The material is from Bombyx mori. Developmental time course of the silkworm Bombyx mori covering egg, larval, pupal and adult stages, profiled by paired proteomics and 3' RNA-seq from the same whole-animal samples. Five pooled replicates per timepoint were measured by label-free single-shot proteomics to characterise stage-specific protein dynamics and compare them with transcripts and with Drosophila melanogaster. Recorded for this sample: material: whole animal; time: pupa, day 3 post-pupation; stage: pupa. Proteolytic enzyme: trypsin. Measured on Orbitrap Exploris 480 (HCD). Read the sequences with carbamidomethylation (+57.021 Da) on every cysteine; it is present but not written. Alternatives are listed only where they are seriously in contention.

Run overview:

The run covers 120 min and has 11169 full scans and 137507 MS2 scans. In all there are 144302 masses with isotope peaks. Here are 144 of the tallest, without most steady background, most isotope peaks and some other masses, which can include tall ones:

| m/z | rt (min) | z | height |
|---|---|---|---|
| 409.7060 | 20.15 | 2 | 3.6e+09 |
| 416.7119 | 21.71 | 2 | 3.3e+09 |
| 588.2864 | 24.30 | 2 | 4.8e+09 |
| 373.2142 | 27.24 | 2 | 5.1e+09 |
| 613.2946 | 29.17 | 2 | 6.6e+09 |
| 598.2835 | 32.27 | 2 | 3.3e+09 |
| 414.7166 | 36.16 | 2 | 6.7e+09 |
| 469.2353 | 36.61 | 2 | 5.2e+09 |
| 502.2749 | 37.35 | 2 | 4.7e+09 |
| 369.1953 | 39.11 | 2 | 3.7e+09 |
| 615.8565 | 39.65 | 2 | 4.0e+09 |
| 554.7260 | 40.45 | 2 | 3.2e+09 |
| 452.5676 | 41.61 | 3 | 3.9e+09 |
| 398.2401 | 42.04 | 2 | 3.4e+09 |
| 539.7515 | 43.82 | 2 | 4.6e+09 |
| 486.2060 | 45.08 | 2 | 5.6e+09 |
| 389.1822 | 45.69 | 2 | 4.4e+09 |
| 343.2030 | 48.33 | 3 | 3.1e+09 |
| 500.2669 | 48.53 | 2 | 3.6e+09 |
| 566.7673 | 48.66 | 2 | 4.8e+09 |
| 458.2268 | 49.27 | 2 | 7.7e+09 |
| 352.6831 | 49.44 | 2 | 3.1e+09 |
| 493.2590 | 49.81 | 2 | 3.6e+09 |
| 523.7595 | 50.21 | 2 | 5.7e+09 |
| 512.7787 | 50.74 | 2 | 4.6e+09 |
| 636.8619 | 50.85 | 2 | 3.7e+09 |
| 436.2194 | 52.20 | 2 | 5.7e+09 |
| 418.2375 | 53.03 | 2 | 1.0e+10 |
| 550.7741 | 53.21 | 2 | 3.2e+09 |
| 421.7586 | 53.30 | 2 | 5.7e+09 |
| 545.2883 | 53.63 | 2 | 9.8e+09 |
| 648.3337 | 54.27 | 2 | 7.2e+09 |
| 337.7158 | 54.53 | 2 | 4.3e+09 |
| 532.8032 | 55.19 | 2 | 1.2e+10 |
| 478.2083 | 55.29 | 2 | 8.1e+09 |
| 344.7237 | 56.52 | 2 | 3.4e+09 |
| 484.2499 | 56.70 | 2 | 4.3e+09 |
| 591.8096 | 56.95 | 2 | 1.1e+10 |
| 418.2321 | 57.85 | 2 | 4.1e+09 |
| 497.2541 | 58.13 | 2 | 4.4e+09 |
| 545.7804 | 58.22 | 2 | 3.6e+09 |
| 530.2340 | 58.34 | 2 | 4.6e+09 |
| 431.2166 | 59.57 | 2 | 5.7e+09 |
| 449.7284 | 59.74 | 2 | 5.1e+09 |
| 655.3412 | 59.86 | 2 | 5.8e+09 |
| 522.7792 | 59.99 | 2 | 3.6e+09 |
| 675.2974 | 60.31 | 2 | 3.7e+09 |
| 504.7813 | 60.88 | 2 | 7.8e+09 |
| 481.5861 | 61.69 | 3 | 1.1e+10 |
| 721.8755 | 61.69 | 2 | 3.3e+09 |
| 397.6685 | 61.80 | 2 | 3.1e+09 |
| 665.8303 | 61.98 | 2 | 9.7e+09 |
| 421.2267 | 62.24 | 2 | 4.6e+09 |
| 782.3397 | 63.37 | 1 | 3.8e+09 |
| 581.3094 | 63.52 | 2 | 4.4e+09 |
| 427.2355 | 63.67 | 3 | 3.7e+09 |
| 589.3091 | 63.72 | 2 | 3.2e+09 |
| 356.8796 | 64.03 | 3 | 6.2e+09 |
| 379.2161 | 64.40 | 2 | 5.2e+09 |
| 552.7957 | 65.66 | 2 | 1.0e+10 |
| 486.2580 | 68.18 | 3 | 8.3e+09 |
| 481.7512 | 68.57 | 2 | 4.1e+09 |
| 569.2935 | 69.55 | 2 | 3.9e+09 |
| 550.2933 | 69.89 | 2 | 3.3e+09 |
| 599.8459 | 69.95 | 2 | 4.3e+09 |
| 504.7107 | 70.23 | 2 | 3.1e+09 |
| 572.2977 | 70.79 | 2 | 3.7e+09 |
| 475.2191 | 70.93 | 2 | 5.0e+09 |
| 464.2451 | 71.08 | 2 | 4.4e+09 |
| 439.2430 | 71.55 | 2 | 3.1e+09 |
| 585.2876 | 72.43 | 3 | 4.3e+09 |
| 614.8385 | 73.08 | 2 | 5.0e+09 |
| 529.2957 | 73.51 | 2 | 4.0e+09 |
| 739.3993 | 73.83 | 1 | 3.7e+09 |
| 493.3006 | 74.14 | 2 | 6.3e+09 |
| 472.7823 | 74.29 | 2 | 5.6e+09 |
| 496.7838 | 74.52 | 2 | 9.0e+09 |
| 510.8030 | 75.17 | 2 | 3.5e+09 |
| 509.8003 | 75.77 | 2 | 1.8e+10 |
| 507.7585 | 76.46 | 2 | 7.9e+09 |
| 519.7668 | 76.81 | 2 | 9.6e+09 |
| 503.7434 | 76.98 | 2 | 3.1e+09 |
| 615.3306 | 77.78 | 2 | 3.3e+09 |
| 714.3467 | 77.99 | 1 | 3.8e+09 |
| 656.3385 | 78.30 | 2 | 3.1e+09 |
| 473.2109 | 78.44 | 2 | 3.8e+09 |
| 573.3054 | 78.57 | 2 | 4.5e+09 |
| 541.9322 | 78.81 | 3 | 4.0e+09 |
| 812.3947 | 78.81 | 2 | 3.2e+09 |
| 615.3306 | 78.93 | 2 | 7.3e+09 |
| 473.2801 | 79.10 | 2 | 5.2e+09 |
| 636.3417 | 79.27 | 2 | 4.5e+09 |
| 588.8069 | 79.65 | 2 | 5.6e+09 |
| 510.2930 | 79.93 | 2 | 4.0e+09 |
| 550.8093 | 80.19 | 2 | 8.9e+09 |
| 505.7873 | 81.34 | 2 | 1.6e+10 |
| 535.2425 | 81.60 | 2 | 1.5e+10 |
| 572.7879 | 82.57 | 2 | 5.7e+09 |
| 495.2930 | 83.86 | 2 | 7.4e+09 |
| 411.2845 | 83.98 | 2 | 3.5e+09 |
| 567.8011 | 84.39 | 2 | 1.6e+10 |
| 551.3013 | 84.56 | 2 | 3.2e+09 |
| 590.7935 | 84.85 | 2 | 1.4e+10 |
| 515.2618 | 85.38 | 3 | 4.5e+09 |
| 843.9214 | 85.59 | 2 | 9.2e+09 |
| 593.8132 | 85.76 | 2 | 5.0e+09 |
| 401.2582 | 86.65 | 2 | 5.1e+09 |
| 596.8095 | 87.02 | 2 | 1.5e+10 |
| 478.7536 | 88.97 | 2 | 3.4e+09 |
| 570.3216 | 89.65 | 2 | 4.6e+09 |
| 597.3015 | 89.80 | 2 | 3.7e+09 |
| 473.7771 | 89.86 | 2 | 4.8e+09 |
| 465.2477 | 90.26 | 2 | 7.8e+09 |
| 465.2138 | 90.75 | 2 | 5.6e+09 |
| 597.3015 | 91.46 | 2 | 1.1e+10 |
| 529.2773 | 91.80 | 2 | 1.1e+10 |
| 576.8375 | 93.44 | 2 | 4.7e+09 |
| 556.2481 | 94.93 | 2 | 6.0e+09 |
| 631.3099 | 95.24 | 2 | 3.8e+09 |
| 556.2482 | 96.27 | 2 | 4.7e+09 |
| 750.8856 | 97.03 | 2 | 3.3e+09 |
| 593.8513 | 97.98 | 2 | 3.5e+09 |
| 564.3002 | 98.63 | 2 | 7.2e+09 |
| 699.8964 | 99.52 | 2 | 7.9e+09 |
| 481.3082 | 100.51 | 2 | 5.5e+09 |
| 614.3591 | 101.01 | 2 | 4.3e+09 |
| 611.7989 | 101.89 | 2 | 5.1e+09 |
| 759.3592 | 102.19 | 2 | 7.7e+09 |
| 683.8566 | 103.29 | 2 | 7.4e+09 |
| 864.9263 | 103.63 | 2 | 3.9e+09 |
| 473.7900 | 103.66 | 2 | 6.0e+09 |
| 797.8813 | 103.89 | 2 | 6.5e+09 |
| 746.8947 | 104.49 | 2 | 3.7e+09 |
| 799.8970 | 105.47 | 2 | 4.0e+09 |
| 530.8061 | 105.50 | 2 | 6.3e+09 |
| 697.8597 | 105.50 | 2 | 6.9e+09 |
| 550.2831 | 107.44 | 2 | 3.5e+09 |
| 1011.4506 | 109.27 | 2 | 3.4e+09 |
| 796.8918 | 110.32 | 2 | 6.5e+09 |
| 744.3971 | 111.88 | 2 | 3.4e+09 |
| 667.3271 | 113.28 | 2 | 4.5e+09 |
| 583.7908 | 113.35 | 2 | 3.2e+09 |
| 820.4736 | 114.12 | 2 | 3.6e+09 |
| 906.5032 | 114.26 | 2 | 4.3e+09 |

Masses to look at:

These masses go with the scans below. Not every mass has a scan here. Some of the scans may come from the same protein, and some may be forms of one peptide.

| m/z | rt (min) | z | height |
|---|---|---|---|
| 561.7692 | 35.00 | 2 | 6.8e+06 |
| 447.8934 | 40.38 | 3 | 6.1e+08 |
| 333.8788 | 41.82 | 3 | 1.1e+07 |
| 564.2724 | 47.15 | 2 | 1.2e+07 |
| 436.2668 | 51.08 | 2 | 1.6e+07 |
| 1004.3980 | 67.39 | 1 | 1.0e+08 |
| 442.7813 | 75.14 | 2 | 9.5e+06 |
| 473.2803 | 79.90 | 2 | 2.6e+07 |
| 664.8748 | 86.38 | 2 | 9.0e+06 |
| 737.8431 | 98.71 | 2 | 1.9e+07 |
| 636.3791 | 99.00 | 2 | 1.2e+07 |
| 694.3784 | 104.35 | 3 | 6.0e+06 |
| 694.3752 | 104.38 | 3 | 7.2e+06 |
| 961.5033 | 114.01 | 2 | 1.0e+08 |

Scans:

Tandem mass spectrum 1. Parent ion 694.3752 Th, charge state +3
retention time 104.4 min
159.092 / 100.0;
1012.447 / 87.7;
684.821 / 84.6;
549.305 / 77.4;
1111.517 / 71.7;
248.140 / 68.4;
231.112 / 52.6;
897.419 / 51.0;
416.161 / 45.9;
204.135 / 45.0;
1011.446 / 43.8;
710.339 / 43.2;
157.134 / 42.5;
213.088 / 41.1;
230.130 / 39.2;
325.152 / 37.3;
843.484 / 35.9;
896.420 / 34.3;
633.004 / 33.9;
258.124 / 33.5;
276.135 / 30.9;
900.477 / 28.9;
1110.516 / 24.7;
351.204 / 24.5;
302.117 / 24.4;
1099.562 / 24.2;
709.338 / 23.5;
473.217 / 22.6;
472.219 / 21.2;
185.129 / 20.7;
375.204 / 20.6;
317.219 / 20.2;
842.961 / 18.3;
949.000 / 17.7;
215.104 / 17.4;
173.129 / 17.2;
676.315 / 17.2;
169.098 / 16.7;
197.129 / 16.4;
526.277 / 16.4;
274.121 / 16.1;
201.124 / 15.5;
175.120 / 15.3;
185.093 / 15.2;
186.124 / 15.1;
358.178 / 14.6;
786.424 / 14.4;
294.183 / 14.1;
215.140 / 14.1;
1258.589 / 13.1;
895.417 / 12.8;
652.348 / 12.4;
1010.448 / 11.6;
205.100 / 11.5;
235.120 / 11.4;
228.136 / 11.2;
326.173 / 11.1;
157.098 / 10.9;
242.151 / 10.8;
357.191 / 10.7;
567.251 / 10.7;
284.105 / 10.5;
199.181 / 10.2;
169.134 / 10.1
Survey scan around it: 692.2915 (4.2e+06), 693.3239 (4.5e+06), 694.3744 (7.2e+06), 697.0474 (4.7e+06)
Match: LAPDLNEDELKDVVNVIGK, probable
Fragment matches: 204.14 is y2; 317.22 is y3; 786.42 is y14²⁺; 842.96 is y15²⁺; 900.48 is y16²⁺; 949.00 is y17²⁺; 633.00 is y17³⁺; 185.13 is b2; 186.12 is y2-H2O; 157.13 is a2

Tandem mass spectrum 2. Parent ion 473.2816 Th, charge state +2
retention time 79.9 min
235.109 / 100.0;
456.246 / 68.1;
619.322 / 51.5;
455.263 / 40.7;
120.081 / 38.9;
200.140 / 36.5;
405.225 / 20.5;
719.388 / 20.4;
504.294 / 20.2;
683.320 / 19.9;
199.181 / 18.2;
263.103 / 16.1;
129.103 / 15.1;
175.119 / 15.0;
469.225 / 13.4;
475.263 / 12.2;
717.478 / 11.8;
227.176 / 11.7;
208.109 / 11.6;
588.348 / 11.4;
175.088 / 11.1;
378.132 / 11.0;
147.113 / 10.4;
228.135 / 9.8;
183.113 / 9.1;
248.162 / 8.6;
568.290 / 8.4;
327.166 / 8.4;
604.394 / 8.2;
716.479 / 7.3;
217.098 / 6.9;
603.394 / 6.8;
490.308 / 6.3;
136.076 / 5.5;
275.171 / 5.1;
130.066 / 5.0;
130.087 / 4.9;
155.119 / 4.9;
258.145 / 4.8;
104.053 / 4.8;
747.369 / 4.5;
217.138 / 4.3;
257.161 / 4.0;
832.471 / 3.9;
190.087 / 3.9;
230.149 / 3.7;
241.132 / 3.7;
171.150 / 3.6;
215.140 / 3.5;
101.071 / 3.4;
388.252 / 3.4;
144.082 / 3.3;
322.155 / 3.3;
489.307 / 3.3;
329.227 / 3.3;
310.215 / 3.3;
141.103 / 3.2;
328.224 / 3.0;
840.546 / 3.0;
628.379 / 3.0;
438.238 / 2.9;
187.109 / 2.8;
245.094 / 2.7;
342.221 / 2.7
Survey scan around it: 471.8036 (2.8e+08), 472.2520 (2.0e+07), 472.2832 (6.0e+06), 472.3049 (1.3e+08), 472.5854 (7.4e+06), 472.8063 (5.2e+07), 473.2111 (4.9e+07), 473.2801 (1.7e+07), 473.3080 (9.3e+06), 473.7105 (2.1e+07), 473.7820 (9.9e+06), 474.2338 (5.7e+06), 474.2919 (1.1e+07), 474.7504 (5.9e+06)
Match: LLMLSGVGR, probable
Fragment matches: 175.12 is y1; 475.26 is y5; 588.35 is y6; 719.39 is y7; 832.47 is y8; 227.18 is b2; 199.18 is a2; 104.05 is imm(M)
Further peaks fit a co-eluting peptide: DFDVFM[+15.9949]R (2+, m/z 473.21): 263.10 is b2; 322.16 is y2; 378.13 is b3; 469.23 is y3; 568.29 is y4; 683.32 is y5

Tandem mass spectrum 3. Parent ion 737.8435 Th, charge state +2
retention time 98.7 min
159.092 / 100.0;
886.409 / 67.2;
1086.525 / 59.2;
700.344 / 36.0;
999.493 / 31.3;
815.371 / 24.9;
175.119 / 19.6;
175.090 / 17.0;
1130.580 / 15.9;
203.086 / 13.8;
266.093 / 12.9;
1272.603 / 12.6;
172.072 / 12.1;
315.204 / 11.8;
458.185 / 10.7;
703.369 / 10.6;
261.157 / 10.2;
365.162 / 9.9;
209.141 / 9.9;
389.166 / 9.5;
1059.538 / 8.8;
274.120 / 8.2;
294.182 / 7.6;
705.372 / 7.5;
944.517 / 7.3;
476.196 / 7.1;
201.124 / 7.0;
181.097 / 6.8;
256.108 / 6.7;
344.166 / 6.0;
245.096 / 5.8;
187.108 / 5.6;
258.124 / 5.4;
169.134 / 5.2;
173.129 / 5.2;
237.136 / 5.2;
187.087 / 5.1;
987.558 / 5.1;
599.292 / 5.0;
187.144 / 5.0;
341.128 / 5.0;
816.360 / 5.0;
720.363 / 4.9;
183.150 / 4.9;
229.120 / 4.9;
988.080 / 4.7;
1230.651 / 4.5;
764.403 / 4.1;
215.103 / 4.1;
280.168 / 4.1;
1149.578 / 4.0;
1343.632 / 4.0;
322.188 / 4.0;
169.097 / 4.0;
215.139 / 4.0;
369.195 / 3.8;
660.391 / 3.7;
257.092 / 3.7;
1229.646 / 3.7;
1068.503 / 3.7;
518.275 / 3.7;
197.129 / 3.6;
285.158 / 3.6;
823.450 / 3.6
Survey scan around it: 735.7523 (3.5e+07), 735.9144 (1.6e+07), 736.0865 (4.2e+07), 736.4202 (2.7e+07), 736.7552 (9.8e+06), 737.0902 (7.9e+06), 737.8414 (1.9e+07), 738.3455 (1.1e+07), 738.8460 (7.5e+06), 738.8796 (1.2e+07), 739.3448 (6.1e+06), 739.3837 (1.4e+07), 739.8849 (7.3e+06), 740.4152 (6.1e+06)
Match: MAWSIADTNYFR, confident
Fragment matches: 175.12 is y1; 322.19 is y2; 599.29 is y4; 700.34 is y5; 815.37 is y6; 886.41 is y7; 999.49 is y8; 1086.53 is y9; 1272.60 is y10; 1343.63 is y11; 203.09 is b2; 389.17 is b3; 476.20 is b4; 458.19 is b4-H2O; 175.09 is a2; 173.13 is internal-SI-CO; 201.12 is internal-SI; 256.11 is internal-WS-H2O; 258.12 is internal-AW; 274.12 is internal-WS; 159.09 is imm(W)
Further peaks fit a co-eluting peptide: M[+15.9949]PVADQIGWVWR (2+, m/z 737.37): 245.10 is b2; 344.17 is b3; 703.37 is y5; 944.52 is y7; 1059.54 is y8; 1130.58 is y9; 1229.65 is y10

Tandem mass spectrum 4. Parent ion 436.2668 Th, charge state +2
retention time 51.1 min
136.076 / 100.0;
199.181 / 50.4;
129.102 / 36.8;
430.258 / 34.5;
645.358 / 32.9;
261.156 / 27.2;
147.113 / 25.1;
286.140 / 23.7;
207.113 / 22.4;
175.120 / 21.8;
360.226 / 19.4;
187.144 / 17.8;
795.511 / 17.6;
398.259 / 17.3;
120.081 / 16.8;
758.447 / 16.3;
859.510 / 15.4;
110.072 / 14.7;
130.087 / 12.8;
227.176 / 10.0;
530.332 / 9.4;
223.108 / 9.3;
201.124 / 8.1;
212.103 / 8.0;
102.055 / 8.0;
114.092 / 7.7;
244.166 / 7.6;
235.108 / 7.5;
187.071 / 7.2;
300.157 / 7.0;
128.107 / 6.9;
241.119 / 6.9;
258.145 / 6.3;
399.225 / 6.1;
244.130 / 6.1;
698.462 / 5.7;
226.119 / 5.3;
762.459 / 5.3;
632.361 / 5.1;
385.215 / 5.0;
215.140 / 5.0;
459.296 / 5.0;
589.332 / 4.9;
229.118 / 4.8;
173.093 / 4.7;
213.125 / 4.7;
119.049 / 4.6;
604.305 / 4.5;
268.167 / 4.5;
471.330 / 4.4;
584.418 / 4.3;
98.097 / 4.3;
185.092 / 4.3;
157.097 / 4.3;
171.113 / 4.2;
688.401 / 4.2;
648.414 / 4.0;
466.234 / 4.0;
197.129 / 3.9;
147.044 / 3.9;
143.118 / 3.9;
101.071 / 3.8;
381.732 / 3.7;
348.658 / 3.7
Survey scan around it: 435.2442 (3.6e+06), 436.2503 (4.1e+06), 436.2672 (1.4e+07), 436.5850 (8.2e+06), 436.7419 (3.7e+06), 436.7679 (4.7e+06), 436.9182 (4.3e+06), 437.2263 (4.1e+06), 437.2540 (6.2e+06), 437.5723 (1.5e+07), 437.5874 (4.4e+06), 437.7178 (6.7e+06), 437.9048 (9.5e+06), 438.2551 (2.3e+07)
Match: ILDAVVNK, confident
Fragment matches: 147.11 is y1; 261.16 is y2; 360.23 is y3; 459.30 is y4; 530.33 is y5; 645.36 is y6; 758.45 is y7; 227.18 is b2; 129.10 is y1-H2O; 130.09 is y1-NH3; 244.13 is y2-NH3; 199.18 is a2; 286.14 is internal-DAV; 300.16 is internal-LDA; 399.23 is internal-LDAV

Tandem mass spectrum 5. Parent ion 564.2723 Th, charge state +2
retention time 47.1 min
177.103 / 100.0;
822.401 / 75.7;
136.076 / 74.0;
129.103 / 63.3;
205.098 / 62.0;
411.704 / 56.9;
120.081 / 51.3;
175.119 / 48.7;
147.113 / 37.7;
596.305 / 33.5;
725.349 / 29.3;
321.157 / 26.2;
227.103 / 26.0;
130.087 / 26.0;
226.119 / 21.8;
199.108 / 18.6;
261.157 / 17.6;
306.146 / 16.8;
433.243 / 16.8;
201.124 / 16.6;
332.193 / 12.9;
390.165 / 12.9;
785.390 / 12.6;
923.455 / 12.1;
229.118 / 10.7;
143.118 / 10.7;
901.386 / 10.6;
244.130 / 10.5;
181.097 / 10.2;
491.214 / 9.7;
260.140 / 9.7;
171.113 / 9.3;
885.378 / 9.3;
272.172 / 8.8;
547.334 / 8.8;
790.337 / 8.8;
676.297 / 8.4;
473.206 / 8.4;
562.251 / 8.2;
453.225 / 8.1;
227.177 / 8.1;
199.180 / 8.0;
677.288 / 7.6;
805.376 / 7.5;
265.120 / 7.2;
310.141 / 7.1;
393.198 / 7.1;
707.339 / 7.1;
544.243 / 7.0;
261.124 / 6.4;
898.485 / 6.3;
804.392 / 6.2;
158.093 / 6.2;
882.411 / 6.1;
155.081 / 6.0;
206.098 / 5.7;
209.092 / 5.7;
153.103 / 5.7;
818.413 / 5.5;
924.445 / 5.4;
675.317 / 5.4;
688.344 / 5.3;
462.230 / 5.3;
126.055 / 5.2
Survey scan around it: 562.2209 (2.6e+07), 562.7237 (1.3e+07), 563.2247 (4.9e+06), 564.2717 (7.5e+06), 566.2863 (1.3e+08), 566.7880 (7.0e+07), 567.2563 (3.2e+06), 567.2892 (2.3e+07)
Match: GFTPEYTANK, confident
Fragment matches: 147.11 is y1; 261.16 is y2; 332.19 is y3; 433.24 is y4; 596.31 is y5; 725.35 is y6; 822.40 is y7; 411.70 is y7²⁺; 923.46 is y8; 462.23 is y8²⁺; 205.10 is b2; 306.15 is b3; 129.10 is y1-H2O; 130.09 is y1-NH3; 244.13 is y2-NH3; 707.34 is y6-H2O; 804.39 is y7-H2O; 805.38 is y7-NH3; 453.23 is y8-H2O²⁺; 177.10 is a2; 171.11 is internal-TP-CO; 181.10 is internal-TP-H2O; 199.11 is internal-TP; 209.09 is internal-PE-H2O; 227.10 is internal-PE; 265.12 is internal-YT; 390.17 is internal-PEY; 491.21 is internal-TPEY; 562.25 is internal-PEYTA; 676.30 is internal-PEYTAN; 120.08 is imm(F); 136.08 is imm(Y); 206.10 is b2 iso1

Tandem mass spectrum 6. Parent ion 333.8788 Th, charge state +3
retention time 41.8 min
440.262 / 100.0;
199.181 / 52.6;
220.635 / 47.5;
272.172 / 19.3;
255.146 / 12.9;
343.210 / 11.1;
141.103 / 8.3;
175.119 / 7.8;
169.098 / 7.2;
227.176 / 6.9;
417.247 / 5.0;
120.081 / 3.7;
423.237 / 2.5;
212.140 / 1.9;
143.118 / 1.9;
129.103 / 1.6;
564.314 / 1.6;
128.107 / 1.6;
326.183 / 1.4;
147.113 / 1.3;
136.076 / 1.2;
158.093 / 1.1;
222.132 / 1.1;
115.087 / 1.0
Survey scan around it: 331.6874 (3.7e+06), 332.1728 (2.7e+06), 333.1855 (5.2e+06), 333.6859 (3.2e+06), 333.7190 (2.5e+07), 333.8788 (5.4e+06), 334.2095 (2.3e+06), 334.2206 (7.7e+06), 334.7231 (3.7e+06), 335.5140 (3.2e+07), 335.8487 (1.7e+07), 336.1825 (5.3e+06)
Match: ILDAVVNKK, probable
Fragment matches: 147.11 is y1; 227.18 is b2; 129.10 is y1-H2O; 199.18 is a2

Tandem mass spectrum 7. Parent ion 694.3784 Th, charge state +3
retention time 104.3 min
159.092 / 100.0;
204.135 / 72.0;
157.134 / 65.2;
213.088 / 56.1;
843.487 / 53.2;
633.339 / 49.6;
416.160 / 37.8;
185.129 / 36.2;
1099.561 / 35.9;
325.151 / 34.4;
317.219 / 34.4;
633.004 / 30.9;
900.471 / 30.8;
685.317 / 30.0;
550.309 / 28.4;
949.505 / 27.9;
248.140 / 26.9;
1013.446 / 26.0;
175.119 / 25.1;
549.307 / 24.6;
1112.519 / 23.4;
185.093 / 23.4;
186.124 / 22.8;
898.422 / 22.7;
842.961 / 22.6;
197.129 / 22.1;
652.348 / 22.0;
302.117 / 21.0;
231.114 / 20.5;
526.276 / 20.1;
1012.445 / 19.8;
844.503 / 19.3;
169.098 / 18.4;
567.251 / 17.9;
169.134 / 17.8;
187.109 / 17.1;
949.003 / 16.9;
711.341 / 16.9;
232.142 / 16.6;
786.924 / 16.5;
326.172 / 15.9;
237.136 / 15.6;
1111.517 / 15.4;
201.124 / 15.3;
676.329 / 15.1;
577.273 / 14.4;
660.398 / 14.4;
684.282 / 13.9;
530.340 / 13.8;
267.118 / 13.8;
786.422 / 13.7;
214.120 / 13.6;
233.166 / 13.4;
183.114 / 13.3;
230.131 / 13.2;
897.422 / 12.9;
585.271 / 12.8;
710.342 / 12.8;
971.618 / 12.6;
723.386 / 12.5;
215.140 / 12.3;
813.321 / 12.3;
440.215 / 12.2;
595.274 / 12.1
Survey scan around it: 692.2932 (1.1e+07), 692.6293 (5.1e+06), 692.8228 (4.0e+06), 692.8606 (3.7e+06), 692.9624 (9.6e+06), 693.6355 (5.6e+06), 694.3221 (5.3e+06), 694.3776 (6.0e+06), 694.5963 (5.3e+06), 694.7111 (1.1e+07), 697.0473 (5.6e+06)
Same precursor as scan 1 and at about the same time. Shared peaks include that scan's b2, y2, y3, y14²⁺, y15²⁺, y16²⁺, y17²⁺ and y17³⁺.
Match: LAPDLNEDELKDVVNVIGK, probable
Fragment matches: 204.14 is y2; 317.22 is y3; 786.42 is y14²⁺; 842.96 is y15²⁺; 900.47 is y16²⁺; 949.00 is y17²⁺; 633.00 is y17³⁺; 185.13 is b2; 186.12 is y2-H2O; 187.11 is y2-NH3; 157.13 is a2; 326.17 is internal-PDL; 440.22 is internal-PDLN; 684.28 is internal-PDLNED; 633.34 is y17³⁺ iso1; 786.92 is y14²⁺ iso1; 949.51 is y17²⁺ iso1

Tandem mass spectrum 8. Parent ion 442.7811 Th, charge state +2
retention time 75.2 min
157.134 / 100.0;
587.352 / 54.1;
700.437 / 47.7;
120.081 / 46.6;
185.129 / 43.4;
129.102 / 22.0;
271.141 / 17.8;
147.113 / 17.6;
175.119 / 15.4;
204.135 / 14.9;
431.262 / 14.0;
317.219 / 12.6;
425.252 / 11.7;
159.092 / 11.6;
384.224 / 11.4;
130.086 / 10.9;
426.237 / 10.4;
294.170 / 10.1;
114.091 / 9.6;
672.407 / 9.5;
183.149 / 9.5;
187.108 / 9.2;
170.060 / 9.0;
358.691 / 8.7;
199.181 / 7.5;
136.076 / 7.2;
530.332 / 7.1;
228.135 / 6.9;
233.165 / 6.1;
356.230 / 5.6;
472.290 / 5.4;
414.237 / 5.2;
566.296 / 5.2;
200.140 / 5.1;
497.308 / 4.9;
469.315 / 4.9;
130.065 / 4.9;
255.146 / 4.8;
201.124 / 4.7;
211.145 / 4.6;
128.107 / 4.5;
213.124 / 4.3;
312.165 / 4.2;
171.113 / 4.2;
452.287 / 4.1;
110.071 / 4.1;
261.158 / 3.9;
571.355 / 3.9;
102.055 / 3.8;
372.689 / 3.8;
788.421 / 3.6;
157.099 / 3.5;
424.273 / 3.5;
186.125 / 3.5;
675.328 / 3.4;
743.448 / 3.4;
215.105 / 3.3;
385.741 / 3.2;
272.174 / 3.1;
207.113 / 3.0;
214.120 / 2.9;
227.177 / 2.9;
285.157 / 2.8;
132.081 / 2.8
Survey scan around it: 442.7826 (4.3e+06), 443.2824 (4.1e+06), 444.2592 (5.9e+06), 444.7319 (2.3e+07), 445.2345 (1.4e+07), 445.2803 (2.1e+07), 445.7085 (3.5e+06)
Match: ALLGVNLGK, confident
Fragment matches: 147.11 is y1; 204.14 is y2; 317.22 is y3; 431.26 is y4; 530.33 is y5; 587.35 is y6; 700.44 is y7; 185.13 is b2; 129.10 is y1-H2O; 130.09 is y1-NH3; 186.13 is y2-H2O; 187.11 is y2-NH3; 414.24 is y4-NH3; 157.13 is a2; 157.10 is internal-GV; 171.11 is internal-LG; 199.18 is internal-LL-CO; 200.14 is internal-NL-CO; 214.12 is internal-VN; 227.18 is internal-LL; 228.14 is internal-NL; 271.14 is internal-GVN; 285.16 is internal-NLG; 384.22 is internal-LGVN

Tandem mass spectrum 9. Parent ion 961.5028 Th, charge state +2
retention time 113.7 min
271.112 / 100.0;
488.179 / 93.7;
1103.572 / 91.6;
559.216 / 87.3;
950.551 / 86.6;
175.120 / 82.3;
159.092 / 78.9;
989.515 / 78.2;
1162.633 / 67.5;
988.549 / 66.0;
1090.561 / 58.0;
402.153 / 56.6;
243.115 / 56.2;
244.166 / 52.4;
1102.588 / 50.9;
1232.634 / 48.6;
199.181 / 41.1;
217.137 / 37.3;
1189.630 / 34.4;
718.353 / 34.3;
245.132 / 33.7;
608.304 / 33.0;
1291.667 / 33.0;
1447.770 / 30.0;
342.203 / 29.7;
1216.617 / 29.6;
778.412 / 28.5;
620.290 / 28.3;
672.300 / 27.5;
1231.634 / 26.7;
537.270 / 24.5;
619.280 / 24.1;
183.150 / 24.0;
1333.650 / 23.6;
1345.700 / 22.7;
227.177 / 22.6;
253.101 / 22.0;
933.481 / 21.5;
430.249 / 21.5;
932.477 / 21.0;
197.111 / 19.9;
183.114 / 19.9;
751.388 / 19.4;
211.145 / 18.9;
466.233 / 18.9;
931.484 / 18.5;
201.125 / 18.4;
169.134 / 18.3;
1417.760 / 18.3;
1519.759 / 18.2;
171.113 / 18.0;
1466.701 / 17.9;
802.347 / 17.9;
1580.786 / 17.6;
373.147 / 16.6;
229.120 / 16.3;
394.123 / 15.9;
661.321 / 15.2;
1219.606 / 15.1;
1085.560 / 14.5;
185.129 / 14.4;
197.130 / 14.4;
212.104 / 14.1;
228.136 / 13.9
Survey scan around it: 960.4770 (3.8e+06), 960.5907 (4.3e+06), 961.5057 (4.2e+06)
Match: LLDYDLSNPLGIAAGFDK, confident
Fragment matches: 466.23 is y4; 537.27 is y5; 608.30 is y6; 778.41 is y8; 988.55 is y10; 1102.59 is y11; 1189.63 is y12; 1417.76 is y14; 1580.79 is y15; 227.18 is b2; 342.20 is b3; 620.29 is b5; 1085.56 is y11-NH3; 199.18 is a2

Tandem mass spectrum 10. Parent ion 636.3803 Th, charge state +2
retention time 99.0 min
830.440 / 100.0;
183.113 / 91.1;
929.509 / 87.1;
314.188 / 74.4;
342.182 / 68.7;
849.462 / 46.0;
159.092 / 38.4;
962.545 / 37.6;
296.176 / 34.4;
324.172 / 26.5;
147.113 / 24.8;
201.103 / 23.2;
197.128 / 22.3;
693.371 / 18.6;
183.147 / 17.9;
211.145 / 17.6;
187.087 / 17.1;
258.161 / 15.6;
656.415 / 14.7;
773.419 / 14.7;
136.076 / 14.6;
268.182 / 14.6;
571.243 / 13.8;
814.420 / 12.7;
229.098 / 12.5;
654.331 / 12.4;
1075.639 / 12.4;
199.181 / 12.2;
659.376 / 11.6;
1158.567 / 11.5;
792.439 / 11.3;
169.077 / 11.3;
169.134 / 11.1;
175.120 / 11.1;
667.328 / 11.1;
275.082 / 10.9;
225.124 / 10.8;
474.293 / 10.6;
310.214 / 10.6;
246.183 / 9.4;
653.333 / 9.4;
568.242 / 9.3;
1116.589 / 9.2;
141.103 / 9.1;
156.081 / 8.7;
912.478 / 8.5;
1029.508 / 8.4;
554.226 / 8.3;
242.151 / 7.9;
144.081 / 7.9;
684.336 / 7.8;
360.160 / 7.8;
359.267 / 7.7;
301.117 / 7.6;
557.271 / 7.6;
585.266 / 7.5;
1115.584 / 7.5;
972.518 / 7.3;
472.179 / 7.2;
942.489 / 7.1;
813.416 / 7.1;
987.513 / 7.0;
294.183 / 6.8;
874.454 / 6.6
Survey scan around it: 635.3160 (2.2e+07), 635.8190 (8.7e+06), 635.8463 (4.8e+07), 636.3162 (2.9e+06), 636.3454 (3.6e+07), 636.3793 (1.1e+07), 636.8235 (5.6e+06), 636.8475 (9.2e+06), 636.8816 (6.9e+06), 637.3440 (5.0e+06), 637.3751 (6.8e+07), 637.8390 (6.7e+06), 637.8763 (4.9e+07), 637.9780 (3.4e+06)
Match: VPIIGVGGVFTGR, probable
Fragment matches: 175.12 is y1; 693.37 is y7; 792.44 is y8; 849.46 is y9; 962.55 is y10; 1075.64 is y11; 197.13 is b2; 310.21 is b3; 169.13 is a2

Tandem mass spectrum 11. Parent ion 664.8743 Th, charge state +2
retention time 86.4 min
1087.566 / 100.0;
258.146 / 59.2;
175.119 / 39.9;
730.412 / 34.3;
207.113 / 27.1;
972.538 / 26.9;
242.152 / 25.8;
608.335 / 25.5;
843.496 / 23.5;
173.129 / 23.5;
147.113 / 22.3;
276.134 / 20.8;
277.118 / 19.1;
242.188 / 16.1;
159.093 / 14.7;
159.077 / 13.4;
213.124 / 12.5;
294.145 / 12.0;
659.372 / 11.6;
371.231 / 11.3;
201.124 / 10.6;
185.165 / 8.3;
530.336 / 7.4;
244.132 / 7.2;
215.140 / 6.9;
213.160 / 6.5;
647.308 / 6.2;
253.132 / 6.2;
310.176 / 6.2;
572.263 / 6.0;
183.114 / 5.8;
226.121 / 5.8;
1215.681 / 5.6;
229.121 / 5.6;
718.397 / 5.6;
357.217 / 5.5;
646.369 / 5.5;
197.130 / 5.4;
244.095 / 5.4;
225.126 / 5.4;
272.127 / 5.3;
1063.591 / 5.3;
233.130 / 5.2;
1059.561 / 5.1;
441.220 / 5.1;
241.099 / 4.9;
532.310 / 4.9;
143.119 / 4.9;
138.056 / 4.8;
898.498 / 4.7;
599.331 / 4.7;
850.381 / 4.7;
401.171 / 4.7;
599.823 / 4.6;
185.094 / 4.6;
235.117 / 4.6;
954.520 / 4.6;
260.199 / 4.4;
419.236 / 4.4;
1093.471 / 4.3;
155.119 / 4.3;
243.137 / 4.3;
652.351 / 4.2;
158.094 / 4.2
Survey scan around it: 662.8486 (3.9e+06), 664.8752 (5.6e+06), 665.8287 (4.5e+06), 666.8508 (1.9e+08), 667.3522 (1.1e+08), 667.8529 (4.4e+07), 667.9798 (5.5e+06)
Match: IKDELAELLER, confident
Fragment matches: 175.12 is y1; 530.34 is y4; 659.37 is y5; 730.41 is y6; 843.50 is y7; 972.54 is y8; 1087.57 is y9; 608.34 is y10²⁺; 242.19 is b2; 357.22 is b3; 158.09 is y1-NH3; 954.52 is y8-H2O; 599.82 is y10-NH3²⁺; 215.14 is internal-EL-CO; 225.13 is internal-EL-H2O; 243.14 is internal-EL; 244.13 is internal-KD

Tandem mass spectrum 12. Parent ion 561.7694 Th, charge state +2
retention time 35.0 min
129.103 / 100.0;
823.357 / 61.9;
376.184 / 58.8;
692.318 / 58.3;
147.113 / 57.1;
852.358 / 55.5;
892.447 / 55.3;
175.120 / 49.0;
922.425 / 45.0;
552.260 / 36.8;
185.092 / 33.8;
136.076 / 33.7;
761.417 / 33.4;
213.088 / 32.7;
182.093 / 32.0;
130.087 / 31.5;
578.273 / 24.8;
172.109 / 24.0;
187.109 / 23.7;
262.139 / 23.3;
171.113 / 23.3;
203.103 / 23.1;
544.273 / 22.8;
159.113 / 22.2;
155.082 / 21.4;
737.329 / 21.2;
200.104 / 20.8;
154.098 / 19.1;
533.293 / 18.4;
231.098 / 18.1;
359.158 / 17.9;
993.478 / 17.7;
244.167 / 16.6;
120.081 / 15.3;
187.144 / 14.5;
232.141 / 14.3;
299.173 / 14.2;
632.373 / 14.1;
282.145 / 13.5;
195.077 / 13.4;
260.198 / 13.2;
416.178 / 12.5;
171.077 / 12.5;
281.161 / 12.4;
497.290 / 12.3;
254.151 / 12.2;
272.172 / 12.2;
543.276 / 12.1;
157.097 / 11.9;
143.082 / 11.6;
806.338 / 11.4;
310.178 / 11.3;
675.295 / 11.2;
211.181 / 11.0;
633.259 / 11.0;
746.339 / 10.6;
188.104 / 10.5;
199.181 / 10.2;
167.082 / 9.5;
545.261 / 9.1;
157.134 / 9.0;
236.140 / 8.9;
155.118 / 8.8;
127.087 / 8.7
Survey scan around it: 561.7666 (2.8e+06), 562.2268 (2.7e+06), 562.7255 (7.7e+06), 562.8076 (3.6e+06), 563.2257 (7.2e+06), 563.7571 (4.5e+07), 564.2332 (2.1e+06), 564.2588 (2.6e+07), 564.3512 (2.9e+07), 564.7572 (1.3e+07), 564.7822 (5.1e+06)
Match: unknown

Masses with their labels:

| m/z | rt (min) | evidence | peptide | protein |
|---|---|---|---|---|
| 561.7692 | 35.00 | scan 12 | not assigned | - |
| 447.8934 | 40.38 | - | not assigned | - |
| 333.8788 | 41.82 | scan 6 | ILDAVVNKK | Ketoreductase domain-containing protein (A0A8R1WG76) |
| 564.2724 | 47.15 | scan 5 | GFTPEYTANK | Ketoreductase domain-containing protein (A0A8R1WG76) |
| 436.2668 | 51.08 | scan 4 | ILDAVVNK | Ketoreductase domain-containing protein (A0A8R1WG76) |
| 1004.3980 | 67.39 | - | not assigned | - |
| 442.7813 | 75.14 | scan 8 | ALLGVNLGK | Dihydroorotate dehydrogenase (quinone), mitochondrial (A0A8R2DJI7) |
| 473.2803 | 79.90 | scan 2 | LLMLSGVGR | EO |
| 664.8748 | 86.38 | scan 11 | IKDELAELLER | Dihydroorotate dehydrogenase (quinone), mitochondrial (A0A8R2DJI7) |
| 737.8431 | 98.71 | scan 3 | MAWSIADTNYFR | EO |
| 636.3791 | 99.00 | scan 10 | VPIIGVGGVFTGR | Dihydroorotate dehydrogenase (quinone), mitochondrial (A0A8R2DJI7) |
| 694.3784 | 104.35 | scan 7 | LAPDLNEDELKDVVNVIGK | Dihydroorotate dehydrogenase (quinone), mitochondrial (A0A8R2DJI7) |
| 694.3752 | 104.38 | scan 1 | LAPDLNEDELKDVVNVIGK | Dihydroorotate dehydrogenase (quinone), mitochondrial (A0A8R2DJI7) |
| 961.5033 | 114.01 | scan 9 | LLDYDLSNPLGIAAGFDK | Dihydroorotate dehydrogenase (quinone), mitochondrial (A0A8R2DJI7) |

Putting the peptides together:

- Scans 1, 7, 8, 9, 10 and 11: 5 peptides of Dihydroorotate dehydrogenase (quinone), mitochondrial (A0A8R2DJI7). These scans cover residues 95-112, 184-192, 262-280, 336-348 and 378-388 of its 403 residues.
- Scans 2 and 3: 2 peptides of Ecdysone oxidase (EO, H6AGY0). These scans cover residues 312-320 and 490-501 of its 668 residues.
- Scans 4, 5 and 6: 3 peptides of Ketoreductase domain-containing protein (A0A8R1WG76). These scans cover residues 257-275 of its 310 residues.